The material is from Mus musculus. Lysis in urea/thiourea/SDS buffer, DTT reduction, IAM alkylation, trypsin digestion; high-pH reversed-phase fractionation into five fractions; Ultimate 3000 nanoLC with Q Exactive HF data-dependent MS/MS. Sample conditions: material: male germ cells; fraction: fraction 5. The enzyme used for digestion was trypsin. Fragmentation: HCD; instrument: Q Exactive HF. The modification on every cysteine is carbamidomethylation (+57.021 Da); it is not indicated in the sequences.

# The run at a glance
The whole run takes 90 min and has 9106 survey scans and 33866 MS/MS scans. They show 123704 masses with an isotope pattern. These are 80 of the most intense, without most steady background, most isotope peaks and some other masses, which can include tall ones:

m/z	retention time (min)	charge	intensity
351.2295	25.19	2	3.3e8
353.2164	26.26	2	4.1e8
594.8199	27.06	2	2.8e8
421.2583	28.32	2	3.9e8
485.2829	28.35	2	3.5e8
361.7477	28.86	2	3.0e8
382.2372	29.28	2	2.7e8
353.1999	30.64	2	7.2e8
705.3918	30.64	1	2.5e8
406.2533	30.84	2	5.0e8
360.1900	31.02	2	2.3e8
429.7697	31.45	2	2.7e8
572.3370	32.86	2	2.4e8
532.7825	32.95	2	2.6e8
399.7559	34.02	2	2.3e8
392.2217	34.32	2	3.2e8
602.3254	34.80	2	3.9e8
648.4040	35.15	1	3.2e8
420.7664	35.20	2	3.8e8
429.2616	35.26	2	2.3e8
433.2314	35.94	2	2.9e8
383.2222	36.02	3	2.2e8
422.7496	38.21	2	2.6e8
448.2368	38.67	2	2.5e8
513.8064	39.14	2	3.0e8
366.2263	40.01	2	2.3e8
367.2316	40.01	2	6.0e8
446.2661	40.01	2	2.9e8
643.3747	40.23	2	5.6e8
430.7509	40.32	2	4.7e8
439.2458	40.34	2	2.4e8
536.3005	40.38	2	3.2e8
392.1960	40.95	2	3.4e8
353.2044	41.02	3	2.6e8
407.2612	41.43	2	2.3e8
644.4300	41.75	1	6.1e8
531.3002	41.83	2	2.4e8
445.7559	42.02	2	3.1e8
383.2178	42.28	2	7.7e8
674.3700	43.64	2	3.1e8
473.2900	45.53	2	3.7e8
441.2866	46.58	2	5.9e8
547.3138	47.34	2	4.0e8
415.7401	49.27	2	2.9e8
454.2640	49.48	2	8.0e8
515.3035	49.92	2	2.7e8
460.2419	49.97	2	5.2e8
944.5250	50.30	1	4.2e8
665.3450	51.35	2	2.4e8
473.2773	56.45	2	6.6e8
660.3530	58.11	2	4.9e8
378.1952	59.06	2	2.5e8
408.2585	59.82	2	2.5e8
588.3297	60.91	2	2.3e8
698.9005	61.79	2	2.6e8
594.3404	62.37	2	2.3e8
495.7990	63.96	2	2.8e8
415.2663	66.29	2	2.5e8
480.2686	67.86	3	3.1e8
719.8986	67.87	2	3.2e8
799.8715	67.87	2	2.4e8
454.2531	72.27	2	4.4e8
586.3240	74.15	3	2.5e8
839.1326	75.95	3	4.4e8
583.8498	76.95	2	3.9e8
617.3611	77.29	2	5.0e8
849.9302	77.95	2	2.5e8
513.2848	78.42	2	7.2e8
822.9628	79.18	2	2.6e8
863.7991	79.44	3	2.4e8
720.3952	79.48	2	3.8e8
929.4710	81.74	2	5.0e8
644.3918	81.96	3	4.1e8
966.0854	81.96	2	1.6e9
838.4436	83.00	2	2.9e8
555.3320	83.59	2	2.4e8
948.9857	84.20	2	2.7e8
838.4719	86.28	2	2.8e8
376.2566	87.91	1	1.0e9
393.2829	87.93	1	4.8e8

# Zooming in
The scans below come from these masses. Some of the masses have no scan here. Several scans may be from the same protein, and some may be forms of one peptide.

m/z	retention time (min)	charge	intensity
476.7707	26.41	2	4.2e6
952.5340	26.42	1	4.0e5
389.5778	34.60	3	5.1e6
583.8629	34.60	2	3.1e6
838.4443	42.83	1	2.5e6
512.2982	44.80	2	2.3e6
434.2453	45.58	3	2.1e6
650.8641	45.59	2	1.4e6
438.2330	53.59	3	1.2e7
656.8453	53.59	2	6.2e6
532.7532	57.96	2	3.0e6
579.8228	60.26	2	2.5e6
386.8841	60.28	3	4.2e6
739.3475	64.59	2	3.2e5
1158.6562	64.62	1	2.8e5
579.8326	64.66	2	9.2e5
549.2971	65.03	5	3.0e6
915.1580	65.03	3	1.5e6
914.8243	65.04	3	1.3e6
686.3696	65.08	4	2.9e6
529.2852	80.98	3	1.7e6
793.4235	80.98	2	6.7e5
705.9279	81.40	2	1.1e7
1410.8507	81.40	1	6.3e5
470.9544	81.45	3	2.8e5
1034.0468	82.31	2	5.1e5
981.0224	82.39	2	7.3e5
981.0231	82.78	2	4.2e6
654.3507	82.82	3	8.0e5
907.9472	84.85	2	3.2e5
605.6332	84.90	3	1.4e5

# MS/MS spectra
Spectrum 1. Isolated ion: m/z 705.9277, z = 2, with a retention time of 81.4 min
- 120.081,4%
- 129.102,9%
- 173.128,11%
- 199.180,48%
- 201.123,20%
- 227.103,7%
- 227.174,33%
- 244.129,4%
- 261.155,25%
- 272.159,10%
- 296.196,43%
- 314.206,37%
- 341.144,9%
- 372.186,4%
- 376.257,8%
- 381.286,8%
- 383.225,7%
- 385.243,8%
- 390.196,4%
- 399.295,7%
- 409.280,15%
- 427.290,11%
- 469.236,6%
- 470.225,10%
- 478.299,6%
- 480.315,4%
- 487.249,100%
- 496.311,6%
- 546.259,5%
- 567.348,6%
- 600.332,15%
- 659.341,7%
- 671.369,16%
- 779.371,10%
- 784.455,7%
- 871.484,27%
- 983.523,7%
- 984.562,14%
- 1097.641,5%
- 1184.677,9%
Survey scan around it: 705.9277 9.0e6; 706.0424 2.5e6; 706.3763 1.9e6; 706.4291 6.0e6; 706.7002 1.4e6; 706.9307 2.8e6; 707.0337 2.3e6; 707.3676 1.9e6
Assignments:
- 129.102: y1-18
- 173.128: internal LS-28
- 199.180: a2
- 201.123: internal LS
- 227.103: internal PE
- 227.174: b2
- 244.129: y2-17
- 261.155: y2
- 272.159: internal SIA
- 296.196: b3-18
- 314.206: b3
- 341.144: internal PEN
- 372.186: y3-18
- 385.243: internal ISIA
- 390.196: y3
- 399.295: a4
- 409.280: b4-18
- 427.290: b4
- 469.236: y4-18
- 470.225: y4-17
- 487.249: y4
- 600.332: y5
- 671.369: y6
- 784.455: y7
- 871.484: y8
- 984.562: y9
- 1184.677: y11
Peptide call: LLSLISIALPENK [very high, 99%]

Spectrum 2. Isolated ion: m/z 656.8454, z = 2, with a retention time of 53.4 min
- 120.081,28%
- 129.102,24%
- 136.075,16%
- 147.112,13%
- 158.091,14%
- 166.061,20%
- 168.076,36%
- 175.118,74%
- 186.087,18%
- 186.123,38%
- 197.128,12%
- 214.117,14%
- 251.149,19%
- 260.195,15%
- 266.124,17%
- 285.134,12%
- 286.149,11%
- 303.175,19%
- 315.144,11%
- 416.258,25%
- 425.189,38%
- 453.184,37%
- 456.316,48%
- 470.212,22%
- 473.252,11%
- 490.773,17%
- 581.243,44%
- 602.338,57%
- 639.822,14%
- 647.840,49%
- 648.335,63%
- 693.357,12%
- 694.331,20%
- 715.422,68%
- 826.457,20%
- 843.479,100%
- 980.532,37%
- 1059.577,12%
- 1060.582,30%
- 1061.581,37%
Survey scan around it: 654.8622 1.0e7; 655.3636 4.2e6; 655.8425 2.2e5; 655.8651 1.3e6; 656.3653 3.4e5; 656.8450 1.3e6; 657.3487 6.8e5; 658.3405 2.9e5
Assignments:
- 120.081: Imm-F
- 158.091: a2
- 168.076: b2-18
- 175.118: y1
- 186.087: b2
- 266.124: internal HQ
- 285.134: internal FH
- 286.149: y2-17
- 303.175: y2
- 315.144: b3-18
- 416.258: y3
- 453.184: b4-17
- 470.212: b4
- 490.773: y7^2+
- 581.243: b5-17
- 602.338: y4
- 647.840: precursor-18^2+
- 648.335: precursor-17^2+
- 694.331: b6-17
- 715.422: y5
- 826.457: y6-17
- 843.479: y6
- 980.532: y7
Peptide call: QGFHQLWLQR [very high, 99%]

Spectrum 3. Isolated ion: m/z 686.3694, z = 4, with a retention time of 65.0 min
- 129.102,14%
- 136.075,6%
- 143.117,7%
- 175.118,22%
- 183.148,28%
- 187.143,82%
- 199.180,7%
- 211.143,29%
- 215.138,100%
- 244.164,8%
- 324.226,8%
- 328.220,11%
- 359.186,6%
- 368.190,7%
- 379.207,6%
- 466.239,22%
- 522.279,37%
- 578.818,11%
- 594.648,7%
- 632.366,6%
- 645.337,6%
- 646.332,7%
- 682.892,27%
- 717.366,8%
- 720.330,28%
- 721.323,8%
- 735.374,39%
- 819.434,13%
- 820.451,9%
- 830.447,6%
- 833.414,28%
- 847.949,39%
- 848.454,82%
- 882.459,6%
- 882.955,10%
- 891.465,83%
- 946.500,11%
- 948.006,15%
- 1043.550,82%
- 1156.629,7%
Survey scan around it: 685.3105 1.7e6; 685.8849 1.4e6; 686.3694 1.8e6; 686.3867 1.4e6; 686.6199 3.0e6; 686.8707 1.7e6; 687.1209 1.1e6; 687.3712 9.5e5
Assignments:
- 143.117: a2
- 175.118: y1
- 183.148: internal PL-28
- 211.143: internal PL
- 359.186: b8-18^2+
- 368.190: b8^2+
- 379.207: b4
- 466.239: b5
- 594.648: y16^3+
- 632.366: y10^2+
- 645.337: y5
- 646.332: b7-18
- 682.892: y11^2+
- 717.366: b8-18
- 735.374: b8
- 819.434: y14^2+
- 830.447: b9-18
- 847.949: y15^2+
- 848.454: b9
- 882.459: y16-18^2+
- 882.955: y16-17^2+
- 891.465: y16^2+
- 948.006: y17^2+
Peptide call: AVAHSPTALISGGTDTHLVIRPLMER [high, 90%]
Further peaks fit a co-eluting peptide: TIIPLISQCTPK, 2+, precursor 685.89. Ions: b2 215.138, y2 244.164, b3 328.220, y6 720.330, y7 833.414, y8 946.500, y9 1043.550, y10 1156.629

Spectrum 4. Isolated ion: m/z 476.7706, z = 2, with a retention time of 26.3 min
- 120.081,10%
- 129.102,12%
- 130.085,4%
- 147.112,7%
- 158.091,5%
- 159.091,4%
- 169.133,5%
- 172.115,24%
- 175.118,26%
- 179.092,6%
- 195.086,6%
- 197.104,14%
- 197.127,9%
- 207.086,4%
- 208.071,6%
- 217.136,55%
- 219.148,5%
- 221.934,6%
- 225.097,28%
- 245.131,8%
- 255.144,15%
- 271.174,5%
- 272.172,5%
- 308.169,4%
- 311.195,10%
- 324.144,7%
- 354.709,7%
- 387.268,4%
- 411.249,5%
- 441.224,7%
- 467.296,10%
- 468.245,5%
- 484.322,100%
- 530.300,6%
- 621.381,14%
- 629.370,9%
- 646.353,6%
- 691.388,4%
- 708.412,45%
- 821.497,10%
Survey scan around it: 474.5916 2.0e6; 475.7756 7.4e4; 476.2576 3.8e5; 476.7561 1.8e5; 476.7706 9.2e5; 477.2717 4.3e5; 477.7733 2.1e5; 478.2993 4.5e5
Assignments:
- 158.091: y1-17
- 169.133: internal PV-28
- 175.118: y1
- 197.104: internal SH-28
- 197.127: internal PV
- 207.086: internal SH-18
- 217.136: a2
- 225.097: internal SH
- 245.131: b2
- 271.174: y2-17
- 311.195: y5^2+
- 354.709: y6^2+
- 387.268: y3
- 411.249: y7^2+
- 467.296: y4-17
- 484.322: y4
- 621.381: y5
- 691.388: y6-17
- 708.412: y6
- 821.497: y7
Peptide call: MLSHPVIR [very high, 99%]

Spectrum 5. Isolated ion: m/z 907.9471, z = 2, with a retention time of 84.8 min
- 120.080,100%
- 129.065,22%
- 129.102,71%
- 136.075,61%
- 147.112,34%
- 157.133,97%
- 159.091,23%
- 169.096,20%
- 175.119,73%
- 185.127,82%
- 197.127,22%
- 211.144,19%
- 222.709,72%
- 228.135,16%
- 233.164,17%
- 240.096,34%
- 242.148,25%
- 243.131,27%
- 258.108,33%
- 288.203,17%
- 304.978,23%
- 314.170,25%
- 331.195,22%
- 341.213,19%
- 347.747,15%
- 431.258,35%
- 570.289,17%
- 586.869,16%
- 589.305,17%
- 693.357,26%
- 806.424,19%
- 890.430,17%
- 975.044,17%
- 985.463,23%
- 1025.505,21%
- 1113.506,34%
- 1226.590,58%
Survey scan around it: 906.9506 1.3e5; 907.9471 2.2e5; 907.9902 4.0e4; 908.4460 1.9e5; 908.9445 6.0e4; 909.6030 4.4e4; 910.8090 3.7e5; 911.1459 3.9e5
Assignments:
- 120.080: Imm-F
- 129.102: y1-18
- 136.075: Imm-Y
- 147.112: y1
- 157.133: a2
- 185.127: b2
- 228.135: internal NL
- 240.096: internal EQ-18
- 242.148: internal LQ
- 243.131: internal LE
- 258.108: internal EQ
- 314.170: b3
- 431.258: y4
- 589.305: b5
- 693.357: y6
- 985.463: y8
- 1113.506: y9
- 1226.590: y10
Peptide call: ALEQFLQEYFDGNLK [very high, 99%]

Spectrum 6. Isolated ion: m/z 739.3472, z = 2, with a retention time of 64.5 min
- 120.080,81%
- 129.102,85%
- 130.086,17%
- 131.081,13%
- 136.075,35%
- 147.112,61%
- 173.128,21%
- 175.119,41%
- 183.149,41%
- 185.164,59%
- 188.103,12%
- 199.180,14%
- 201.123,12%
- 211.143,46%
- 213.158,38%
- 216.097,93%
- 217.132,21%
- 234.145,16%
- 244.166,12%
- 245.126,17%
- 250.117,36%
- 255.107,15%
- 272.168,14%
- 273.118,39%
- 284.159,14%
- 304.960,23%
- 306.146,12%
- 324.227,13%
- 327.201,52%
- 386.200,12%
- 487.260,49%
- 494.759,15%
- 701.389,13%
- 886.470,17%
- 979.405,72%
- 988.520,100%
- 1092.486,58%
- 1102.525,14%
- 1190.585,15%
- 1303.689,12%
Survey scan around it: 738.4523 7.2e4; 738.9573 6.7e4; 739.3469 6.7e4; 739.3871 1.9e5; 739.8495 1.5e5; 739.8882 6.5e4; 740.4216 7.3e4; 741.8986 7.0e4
Assignments: no ion series assigned
Peptide call: unassigned

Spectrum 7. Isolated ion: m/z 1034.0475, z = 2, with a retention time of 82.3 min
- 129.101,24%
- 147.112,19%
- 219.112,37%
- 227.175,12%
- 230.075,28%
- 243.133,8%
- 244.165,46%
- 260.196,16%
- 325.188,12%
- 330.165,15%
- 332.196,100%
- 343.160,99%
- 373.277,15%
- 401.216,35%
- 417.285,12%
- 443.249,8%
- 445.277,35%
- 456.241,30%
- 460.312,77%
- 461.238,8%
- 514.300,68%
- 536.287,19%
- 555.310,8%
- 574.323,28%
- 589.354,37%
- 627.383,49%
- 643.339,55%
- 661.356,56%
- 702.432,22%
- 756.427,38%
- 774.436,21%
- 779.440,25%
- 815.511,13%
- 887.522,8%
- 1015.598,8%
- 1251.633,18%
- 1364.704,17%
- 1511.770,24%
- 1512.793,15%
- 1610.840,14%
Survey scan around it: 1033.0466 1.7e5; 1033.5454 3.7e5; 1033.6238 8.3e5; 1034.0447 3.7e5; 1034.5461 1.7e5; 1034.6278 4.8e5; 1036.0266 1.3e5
Assignments:
- 129.101: y1-18
- 147.112: y1
- 230.075: b2
- 244.165: y2
- 332.196: internal FLA
- 343.160: b3
- 456.241: b4
- 555.310: b5
- 779.440: y6
- 1251.633: y11
- 1364.704: y12
- 1511.770: y13
- 1610.840: y14
Peptide call: NDLIVFLADQSAPYFKPK isolated at M+1 [very high, 99%]

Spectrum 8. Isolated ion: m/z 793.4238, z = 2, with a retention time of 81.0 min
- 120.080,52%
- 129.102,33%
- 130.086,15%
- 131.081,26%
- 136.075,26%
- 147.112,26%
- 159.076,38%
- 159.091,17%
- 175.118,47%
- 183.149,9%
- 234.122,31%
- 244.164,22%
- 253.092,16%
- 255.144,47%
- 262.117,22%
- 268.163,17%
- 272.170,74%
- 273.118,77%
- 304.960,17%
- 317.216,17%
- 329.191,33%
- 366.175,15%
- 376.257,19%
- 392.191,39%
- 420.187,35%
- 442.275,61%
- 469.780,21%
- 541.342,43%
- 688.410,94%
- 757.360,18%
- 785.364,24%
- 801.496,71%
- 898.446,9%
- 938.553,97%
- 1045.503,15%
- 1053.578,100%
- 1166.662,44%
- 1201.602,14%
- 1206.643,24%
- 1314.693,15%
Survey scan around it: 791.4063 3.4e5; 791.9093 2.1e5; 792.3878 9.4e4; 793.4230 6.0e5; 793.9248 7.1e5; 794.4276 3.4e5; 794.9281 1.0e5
Assignments:
- 120.080: Imm-F
- 131.081: a2
- 159.076: b2
- 175.118: y1
- 234.122: internal NF-28
- 253.092: internal DH
- 255.144: y2-17
- 262.117: internal NF
- 268.163: internal GIP
- 272.170: y2
- 273.118: b3
- 366.175: internal LDH
- 392.191: a4
- 420.187: b4
- 442.275: y4
- 469.780: y8^2+
- 541.342: y5
- 688.410: y6
- 801.496: y7
- 898.446: b8
- 938.553: y8
- 1045.503: b9
- 1053.578: y9
- 1166.662: y10
- 1201.602: b11
Peptide call: SANFLDHLFVGIPR [very high, 99%]

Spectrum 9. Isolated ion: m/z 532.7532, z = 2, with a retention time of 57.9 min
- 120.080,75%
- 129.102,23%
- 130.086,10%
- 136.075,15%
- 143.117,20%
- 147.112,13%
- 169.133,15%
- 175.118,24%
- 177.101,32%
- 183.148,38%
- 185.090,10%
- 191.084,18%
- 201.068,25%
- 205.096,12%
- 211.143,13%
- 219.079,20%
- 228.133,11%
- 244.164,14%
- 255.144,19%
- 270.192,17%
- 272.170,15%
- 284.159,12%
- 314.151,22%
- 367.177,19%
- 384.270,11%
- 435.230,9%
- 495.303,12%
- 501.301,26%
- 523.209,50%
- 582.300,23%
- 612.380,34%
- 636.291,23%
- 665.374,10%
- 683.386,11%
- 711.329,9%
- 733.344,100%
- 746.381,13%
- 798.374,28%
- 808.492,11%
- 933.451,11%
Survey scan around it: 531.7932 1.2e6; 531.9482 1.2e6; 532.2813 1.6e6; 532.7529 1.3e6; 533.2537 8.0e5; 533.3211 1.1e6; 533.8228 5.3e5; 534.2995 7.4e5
Assignments:
- 175.118: y1
- 191.084: a2
- 201.068: b2-18
- 219.079: b2
- 314.151: b3-18
- 367.177: y6^2+
- 523.209: y4
- 636.291: y5
- 733.344: y6
- 933.451: y8
Peptide call: MSLPIGMCR [very high, 99%]

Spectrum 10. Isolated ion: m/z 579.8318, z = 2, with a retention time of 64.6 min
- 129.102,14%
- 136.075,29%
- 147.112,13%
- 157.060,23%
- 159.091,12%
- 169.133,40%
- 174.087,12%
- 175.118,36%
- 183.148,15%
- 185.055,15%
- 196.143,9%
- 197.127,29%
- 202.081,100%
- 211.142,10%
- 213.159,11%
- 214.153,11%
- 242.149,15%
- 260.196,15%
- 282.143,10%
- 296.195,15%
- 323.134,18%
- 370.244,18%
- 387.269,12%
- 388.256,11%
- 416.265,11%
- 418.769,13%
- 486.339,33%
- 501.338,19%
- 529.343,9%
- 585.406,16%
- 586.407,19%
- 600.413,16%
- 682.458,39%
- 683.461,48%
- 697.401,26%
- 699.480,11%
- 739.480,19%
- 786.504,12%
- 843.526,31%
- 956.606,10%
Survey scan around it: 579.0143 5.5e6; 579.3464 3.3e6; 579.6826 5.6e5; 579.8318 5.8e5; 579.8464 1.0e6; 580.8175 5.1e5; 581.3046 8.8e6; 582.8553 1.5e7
Assignments:
- 175.118: y1
- 323.134: b3
- 370.244: y6^2+
- 416.265: y3
- 418.769: y7^2+
- 529.343: y4
- 739.480: y6
Peptide call: [Gln->pyro-Glu]-QPNPPLILQR [very high, 99%]
Further peaks fit a co-eluting peptide: LPLHTLTSSTPVVLVR, 3+, precursor 578.35. Ions: b2 211.142, y3 387.269, y4 486.339, y5 585.406, y6 682.458

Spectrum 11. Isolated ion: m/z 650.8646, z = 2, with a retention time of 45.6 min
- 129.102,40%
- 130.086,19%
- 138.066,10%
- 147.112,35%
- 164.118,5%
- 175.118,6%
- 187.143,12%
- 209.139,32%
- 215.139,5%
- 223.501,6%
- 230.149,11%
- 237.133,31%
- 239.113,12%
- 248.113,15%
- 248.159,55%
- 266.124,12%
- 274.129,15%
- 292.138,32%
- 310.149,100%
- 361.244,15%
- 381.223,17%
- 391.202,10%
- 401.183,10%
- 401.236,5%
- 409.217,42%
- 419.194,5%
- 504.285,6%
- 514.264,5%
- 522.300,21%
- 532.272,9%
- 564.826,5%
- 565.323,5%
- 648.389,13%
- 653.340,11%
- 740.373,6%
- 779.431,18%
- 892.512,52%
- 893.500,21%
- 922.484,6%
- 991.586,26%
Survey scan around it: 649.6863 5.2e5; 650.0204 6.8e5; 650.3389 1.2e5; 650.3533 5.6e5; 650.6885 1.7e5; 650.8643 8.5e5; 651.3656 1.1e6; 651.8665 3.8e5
Assignments:
- 129.102: y1-18
- 130.086: y1-17
- 147.112: y1
- 187.143: internal IT-28
- 209.139: internal HV-28
- 215.139: internal IT
- 230.149: y2-18
- 237.133: internal HV
- 239.113: internal TH
- 248.159: y2
- 292.138: b3-18
- 310.149: b3
- 361.244: y3
- 381.223: a4
- 401.236: internal SSLI
- 409.217: b4
- 419.194: internal IMSS
- 504.285: b5-18
- 522.300: b5
- 564.826: y10^2+
- 565.323: y10^2+ 13C
- 648.389: y6
- 653.340: b6
- 740.373: b7
- 779.431: y7
- 892.512: y8
- 922.484: b9-18
- 991.586: y9
Peptide call: ATHVIMSSLITK [very high, 99%]

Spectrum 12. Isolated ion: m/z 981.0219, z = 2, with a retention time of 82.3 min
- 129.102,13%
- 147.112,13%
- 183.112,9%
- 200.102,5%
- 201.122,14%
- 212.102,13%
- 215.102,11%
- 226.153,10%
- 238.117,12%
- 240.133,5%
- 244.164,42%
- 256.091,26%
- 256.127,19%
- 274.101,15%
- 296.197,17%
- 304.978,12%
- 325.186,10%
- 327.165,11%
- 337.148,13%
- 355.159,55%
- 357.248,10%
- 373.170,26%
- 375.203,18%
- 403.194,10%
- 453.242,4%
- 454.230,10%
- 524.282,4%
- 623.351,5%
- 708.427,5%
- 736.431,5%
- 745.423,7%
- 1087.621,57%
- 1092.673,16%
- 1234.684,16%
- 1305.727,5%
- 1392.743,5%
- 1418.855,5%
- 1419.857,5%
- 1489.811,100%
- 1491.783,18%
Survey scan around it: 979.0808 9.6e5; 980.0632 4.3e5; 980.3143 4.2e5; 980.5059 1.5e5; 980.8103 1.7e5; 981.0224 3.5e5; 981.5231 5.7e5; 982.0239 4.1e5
Assignments:
- 183.112: internal TV-18
- 201.122: internal TV
- 212.102: internal PN
- 215.102: b2
- 238.117: internal PSA-18
- 256.091: internal N[Deamidated]GT-18
- 256.127: internal PSA
- 274.101: internal N[Deamidated]GT
- 325.186: internal PNL
- 355.159: b4-18
- 373.170: b4
- 403.194: internal PSAF
- 454.230: b5-18
- 1087.621: y9
- 1234.684: y10
- 1305.727: y11
- 1489.811: y13
Peptide call: VN[Deamidated]GTVPSAFPNLYQLALR [high, 90%]

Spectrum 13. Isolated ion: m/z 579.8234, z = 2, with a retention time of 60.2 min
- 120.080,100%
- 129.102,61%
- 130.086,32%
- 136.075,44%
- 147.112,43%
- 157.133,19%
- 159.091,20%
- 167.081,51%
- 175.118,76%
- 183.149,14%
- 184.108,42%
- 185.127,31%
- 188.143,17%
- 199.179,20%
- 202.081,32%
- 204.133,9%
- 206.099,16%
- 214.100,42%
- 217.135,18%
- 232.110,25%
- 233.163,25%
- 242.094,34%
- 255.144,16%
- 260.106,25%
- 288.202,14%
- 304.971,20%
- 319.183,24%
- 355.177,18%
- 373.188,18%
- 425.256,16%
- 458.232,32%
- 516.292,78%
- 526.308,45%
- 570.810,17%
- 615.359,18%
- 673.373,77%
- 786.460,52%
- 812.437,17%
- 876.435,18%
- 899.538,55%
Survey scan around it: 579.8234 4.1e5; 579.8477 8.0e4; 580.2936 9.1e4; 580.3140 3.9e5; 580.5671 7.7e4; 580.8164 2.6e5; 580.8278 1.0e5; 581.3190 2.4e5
Assignments:
- 120.080: Imm-F
- 175.118: y1
- 232.110: a2
- 242.094: b2-18
- 255.144: y4-17^2+
- 260.106: b2
- 288.202: y2
- 355.177: b3-18
- 373.188: b3
- 425.256: y3
- 526.308: y4
- 570.810: precursor-18^2+
- 673.373: y5
- 786.460: y6
- 899.538: y7
Peptide call: QMLLFTHIR [very high, 99%]

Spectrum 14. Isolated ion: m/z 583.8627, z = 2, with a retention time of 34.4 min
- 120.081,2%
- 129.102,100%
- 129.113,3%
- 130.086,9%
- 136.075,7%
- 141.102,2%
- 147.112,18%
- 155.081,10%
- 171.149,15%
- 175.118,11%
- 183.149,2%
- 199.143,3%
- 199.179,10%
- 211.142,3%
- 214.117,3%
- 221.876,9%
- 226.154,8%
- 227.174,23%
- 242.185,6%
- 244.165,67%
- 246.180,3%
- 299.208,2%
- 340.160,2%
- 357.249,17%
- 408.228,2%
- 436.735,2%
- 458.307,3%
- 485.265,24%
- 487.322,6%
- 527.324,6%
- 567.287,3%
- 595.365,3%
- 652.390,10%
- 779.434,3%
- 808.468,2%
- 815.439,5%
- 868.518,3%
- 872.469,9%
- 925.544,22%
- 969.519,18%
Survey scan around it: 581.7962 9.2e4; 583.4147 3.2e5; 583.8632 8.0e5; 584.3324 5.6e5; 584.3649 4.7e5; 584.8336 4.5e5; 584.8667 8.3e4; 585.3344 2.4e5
Assignments:
- 129.102: y1-18
- 130.086: y1-17
- 147.112: y1
- 242.185: b2
- 246.180: y2
- 299.208: b3
- 487.322: y4
- 527.324: y10^2+
- 808.468: b8
- 868.518: y8
- 925.544: y9
Peptide call: IKGPNAVQLVK [very high, 99%]

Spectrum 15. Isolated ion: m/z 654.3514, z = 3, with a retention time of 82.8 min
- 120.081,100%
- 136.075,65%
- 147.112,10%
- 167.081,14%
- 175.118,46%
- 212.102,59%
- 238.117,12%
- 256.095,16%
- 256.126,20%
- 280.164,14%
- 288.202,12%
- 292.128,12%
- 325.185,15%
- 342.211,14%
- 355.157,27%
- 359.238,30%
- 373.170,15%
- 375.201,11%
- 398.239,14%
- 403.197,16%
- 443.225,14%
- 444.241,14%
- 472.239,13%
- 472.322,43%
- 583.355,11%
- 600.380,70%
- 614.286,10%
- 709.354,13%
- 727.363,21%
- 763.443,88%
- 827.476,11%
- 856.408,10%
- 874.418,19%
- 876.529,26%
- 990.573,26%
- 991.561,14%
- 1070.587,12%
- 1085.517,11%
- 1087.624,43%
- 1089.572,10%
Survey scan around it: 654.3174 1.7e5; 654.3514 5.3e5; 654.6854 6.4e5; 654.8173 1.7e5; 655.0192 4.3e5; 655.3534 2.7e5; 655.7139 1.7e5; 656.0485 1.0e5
Assignments:
- 120.081: Imm-F
- 136.075: Imm-Y
- 175.118: y1
- 212.102: internal PN
- 238.117: internal PSA-18
- 256.126: internal PSA
- 288.202: y2
- 292.128: internal YQ
- 325.185: internal PNL
- 342.211: y3-17
- 355.157: b4-18
- 359.238: y3
- 373.170: b4
- 403.197: internal PSAF
- 444.241: a5
- 472.239: b5
- 472.322: y4
- 583.355: y5-17
- 600.380: y5
- 709.354: b8-18
- 727.363: b8
- 763.443: y6
- 856.408: b9-18
- 874.418: b9
- 876.529: y7
- 990.573: y8
- 1070.587: y9-17
- 1085.517: b11
- 1087.624: y9
Peptide call: VN[Deamidated]GTVPSAFPNLYQLALR [high, 95%]

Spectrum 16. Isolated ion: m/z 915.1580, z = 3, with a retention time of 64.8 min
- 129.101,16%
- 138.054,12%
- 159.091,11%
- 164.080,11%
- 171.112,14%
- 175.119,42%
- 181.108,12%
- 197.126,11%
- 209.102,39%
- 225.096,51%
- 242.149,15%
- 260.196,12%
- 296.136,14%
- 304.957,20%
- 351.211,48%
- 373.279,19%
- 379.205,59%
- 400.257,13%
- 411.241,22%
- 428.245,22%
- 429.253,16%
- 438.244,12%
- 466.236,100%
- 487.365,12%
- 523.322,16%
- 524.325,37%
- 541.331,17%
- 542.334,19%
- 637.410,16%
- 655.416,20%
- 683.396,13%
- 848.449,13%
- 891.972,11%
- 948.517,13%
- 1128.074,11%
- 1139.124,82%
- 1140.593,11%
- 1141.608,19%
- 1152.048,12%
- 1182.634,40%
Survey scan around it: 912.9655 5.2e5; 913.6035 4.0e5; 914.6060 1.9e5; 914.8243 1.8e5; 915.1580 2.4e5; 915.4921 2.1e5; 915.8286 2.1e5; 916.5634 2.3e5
Assignments:
- 171.112: b2
- 175.119: y1
- 209.102: y3-18^2+
- 225.096: internal HS
- 242.149: b3
- 296.136: internal AHS
- 351.211: a4
- 379.205: b4
- 438.244: a5
- 466.236: b5
- 848.449: b9
- 1139.124: y21^2+
- 1182.634: y22^2+
Peptide call: AVAHSPTALISGGTDTHLVIRPLMER isolated at M+1 [low, 60%] / none of these [low, 40%]

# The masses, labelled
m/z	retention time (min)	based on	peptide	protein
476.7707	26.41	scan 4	MLSHPVIR	Huwe1
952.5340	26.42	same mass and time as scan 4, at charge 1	MLSHPVIR	Huwe1
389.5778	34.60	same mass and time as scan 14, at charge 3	IKGPNAVQLVK	Huwe1
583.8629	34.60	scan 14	IKGPNAVQLVK	Huwe1
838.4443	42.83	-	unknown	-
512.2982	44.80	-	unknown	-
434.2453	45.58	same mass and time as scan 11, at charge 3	ATHVIMSSLITK	P33monox
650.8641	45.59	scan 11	ATHVIMSSLITK	P33monox
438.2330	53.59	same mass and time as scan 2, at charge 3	QGFHQLWLQR	Utp4
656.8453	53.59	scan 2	QGFHQLWLQR	Utp4
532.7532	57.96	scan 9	MSLPIGMCR	P33monox
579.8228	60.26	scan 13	QMLLFTHIR	Huwe1
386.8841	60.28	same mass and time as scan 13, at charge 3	QMLLFTHIR	Huwe1
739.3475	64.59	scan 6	unknown	-
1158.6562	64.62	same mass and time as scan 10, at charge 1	[Gln->pyro-Glu]-QPNPPLILQR	Huwe1
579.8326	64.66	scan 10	[Gln->pyro-Glu]-QPNPPLILQR	Huwe1
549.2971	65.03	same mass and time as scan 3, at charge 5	AVAHSPTALISGGTDTHLVIRPLMER	Utp4
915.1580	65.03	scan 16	AVAHSPTALISGGTDTHLVIRPLMER isolated at M+1 (uncertain)	Utp4, if the peptide is right
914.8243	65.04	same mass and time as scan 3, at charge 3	AVAHSPTALISGGTDTHLVIRPLMER	Utp4
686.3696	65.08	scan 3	AVAHSPTALISGGTDTHLVIRPLMER	Utp4
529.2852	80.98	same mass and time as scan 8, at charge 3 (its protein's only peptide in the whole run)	SANFLDHLFVGIPR	Itfg1 (rests on one peptide)
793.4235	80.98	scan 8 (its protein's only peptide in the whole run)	SANFLDHLFVGIPR	Itfg1 (rests on one peptide)
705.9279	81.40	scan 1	LLSLISIALPENK	Huwe1
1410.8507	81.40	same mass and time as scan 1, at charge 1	LLSLISIALPENK	Huwe1
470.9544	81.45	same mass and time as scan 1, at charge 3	LLSLISIALPENK	Huwe1
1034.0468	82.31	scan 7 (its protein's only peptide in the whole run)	NDLIVFLADQSAPYFKPK isolated at M+1	Itfg1 (rests on one peptide)
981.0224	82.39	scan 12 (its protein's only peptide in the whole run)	VN[Deamidated]GTVPSAFPNLYQLALR	Mageb1 (rests on one peptide)
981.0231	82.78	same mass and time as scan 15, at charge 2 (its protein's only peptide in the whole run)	VN[Deamidated]GTVPSAFPNLYQLALR	Mageb1 (rests on one peptide)
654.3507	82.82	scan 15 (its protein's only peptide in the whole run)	VN[Deamidated]GTVPSAFPNLYQLALR	Mageb1 (rests on one peptide)
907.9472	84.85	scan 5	ALEQFLQEYFDGNLK	Pdia3
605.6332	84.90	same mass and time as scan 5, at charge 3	ALEQFLQEYFDGNLK	Pdia3

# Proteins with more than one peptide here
- Scans 1, 4, 10, 13 and 14: 5 peptides of E3 ubiquitin-protein ligase HUWE1 (Huwe1, Q7TMY8). These scans cover residues 254-262, 1916-1926, 2570-2579, 3438-3445 and 3457-3469 of its 4377 residues.
- Scans 2 and 3: 2 peptides of U3 small nucleolar RNA-associated protein 4 homolog (Utp4, Q8R2N2). These scans cover residues 292-317 and 570-579 of its 686 residues. Scan 16 may belong here too.
- Scans 7 and 8: 2 peptides of T-cell immunomodulatory protein (Itfg1, Q99KW9). These scans cover residues 70-87 and 506-519 of its 610 residues.
- Scans 9 and 11: 2 peptides of Putative monooxygenase p33MONOX (P33monox, Q9DBN4). These scans cover residues 20-28 and 101-112 of its 303 residues.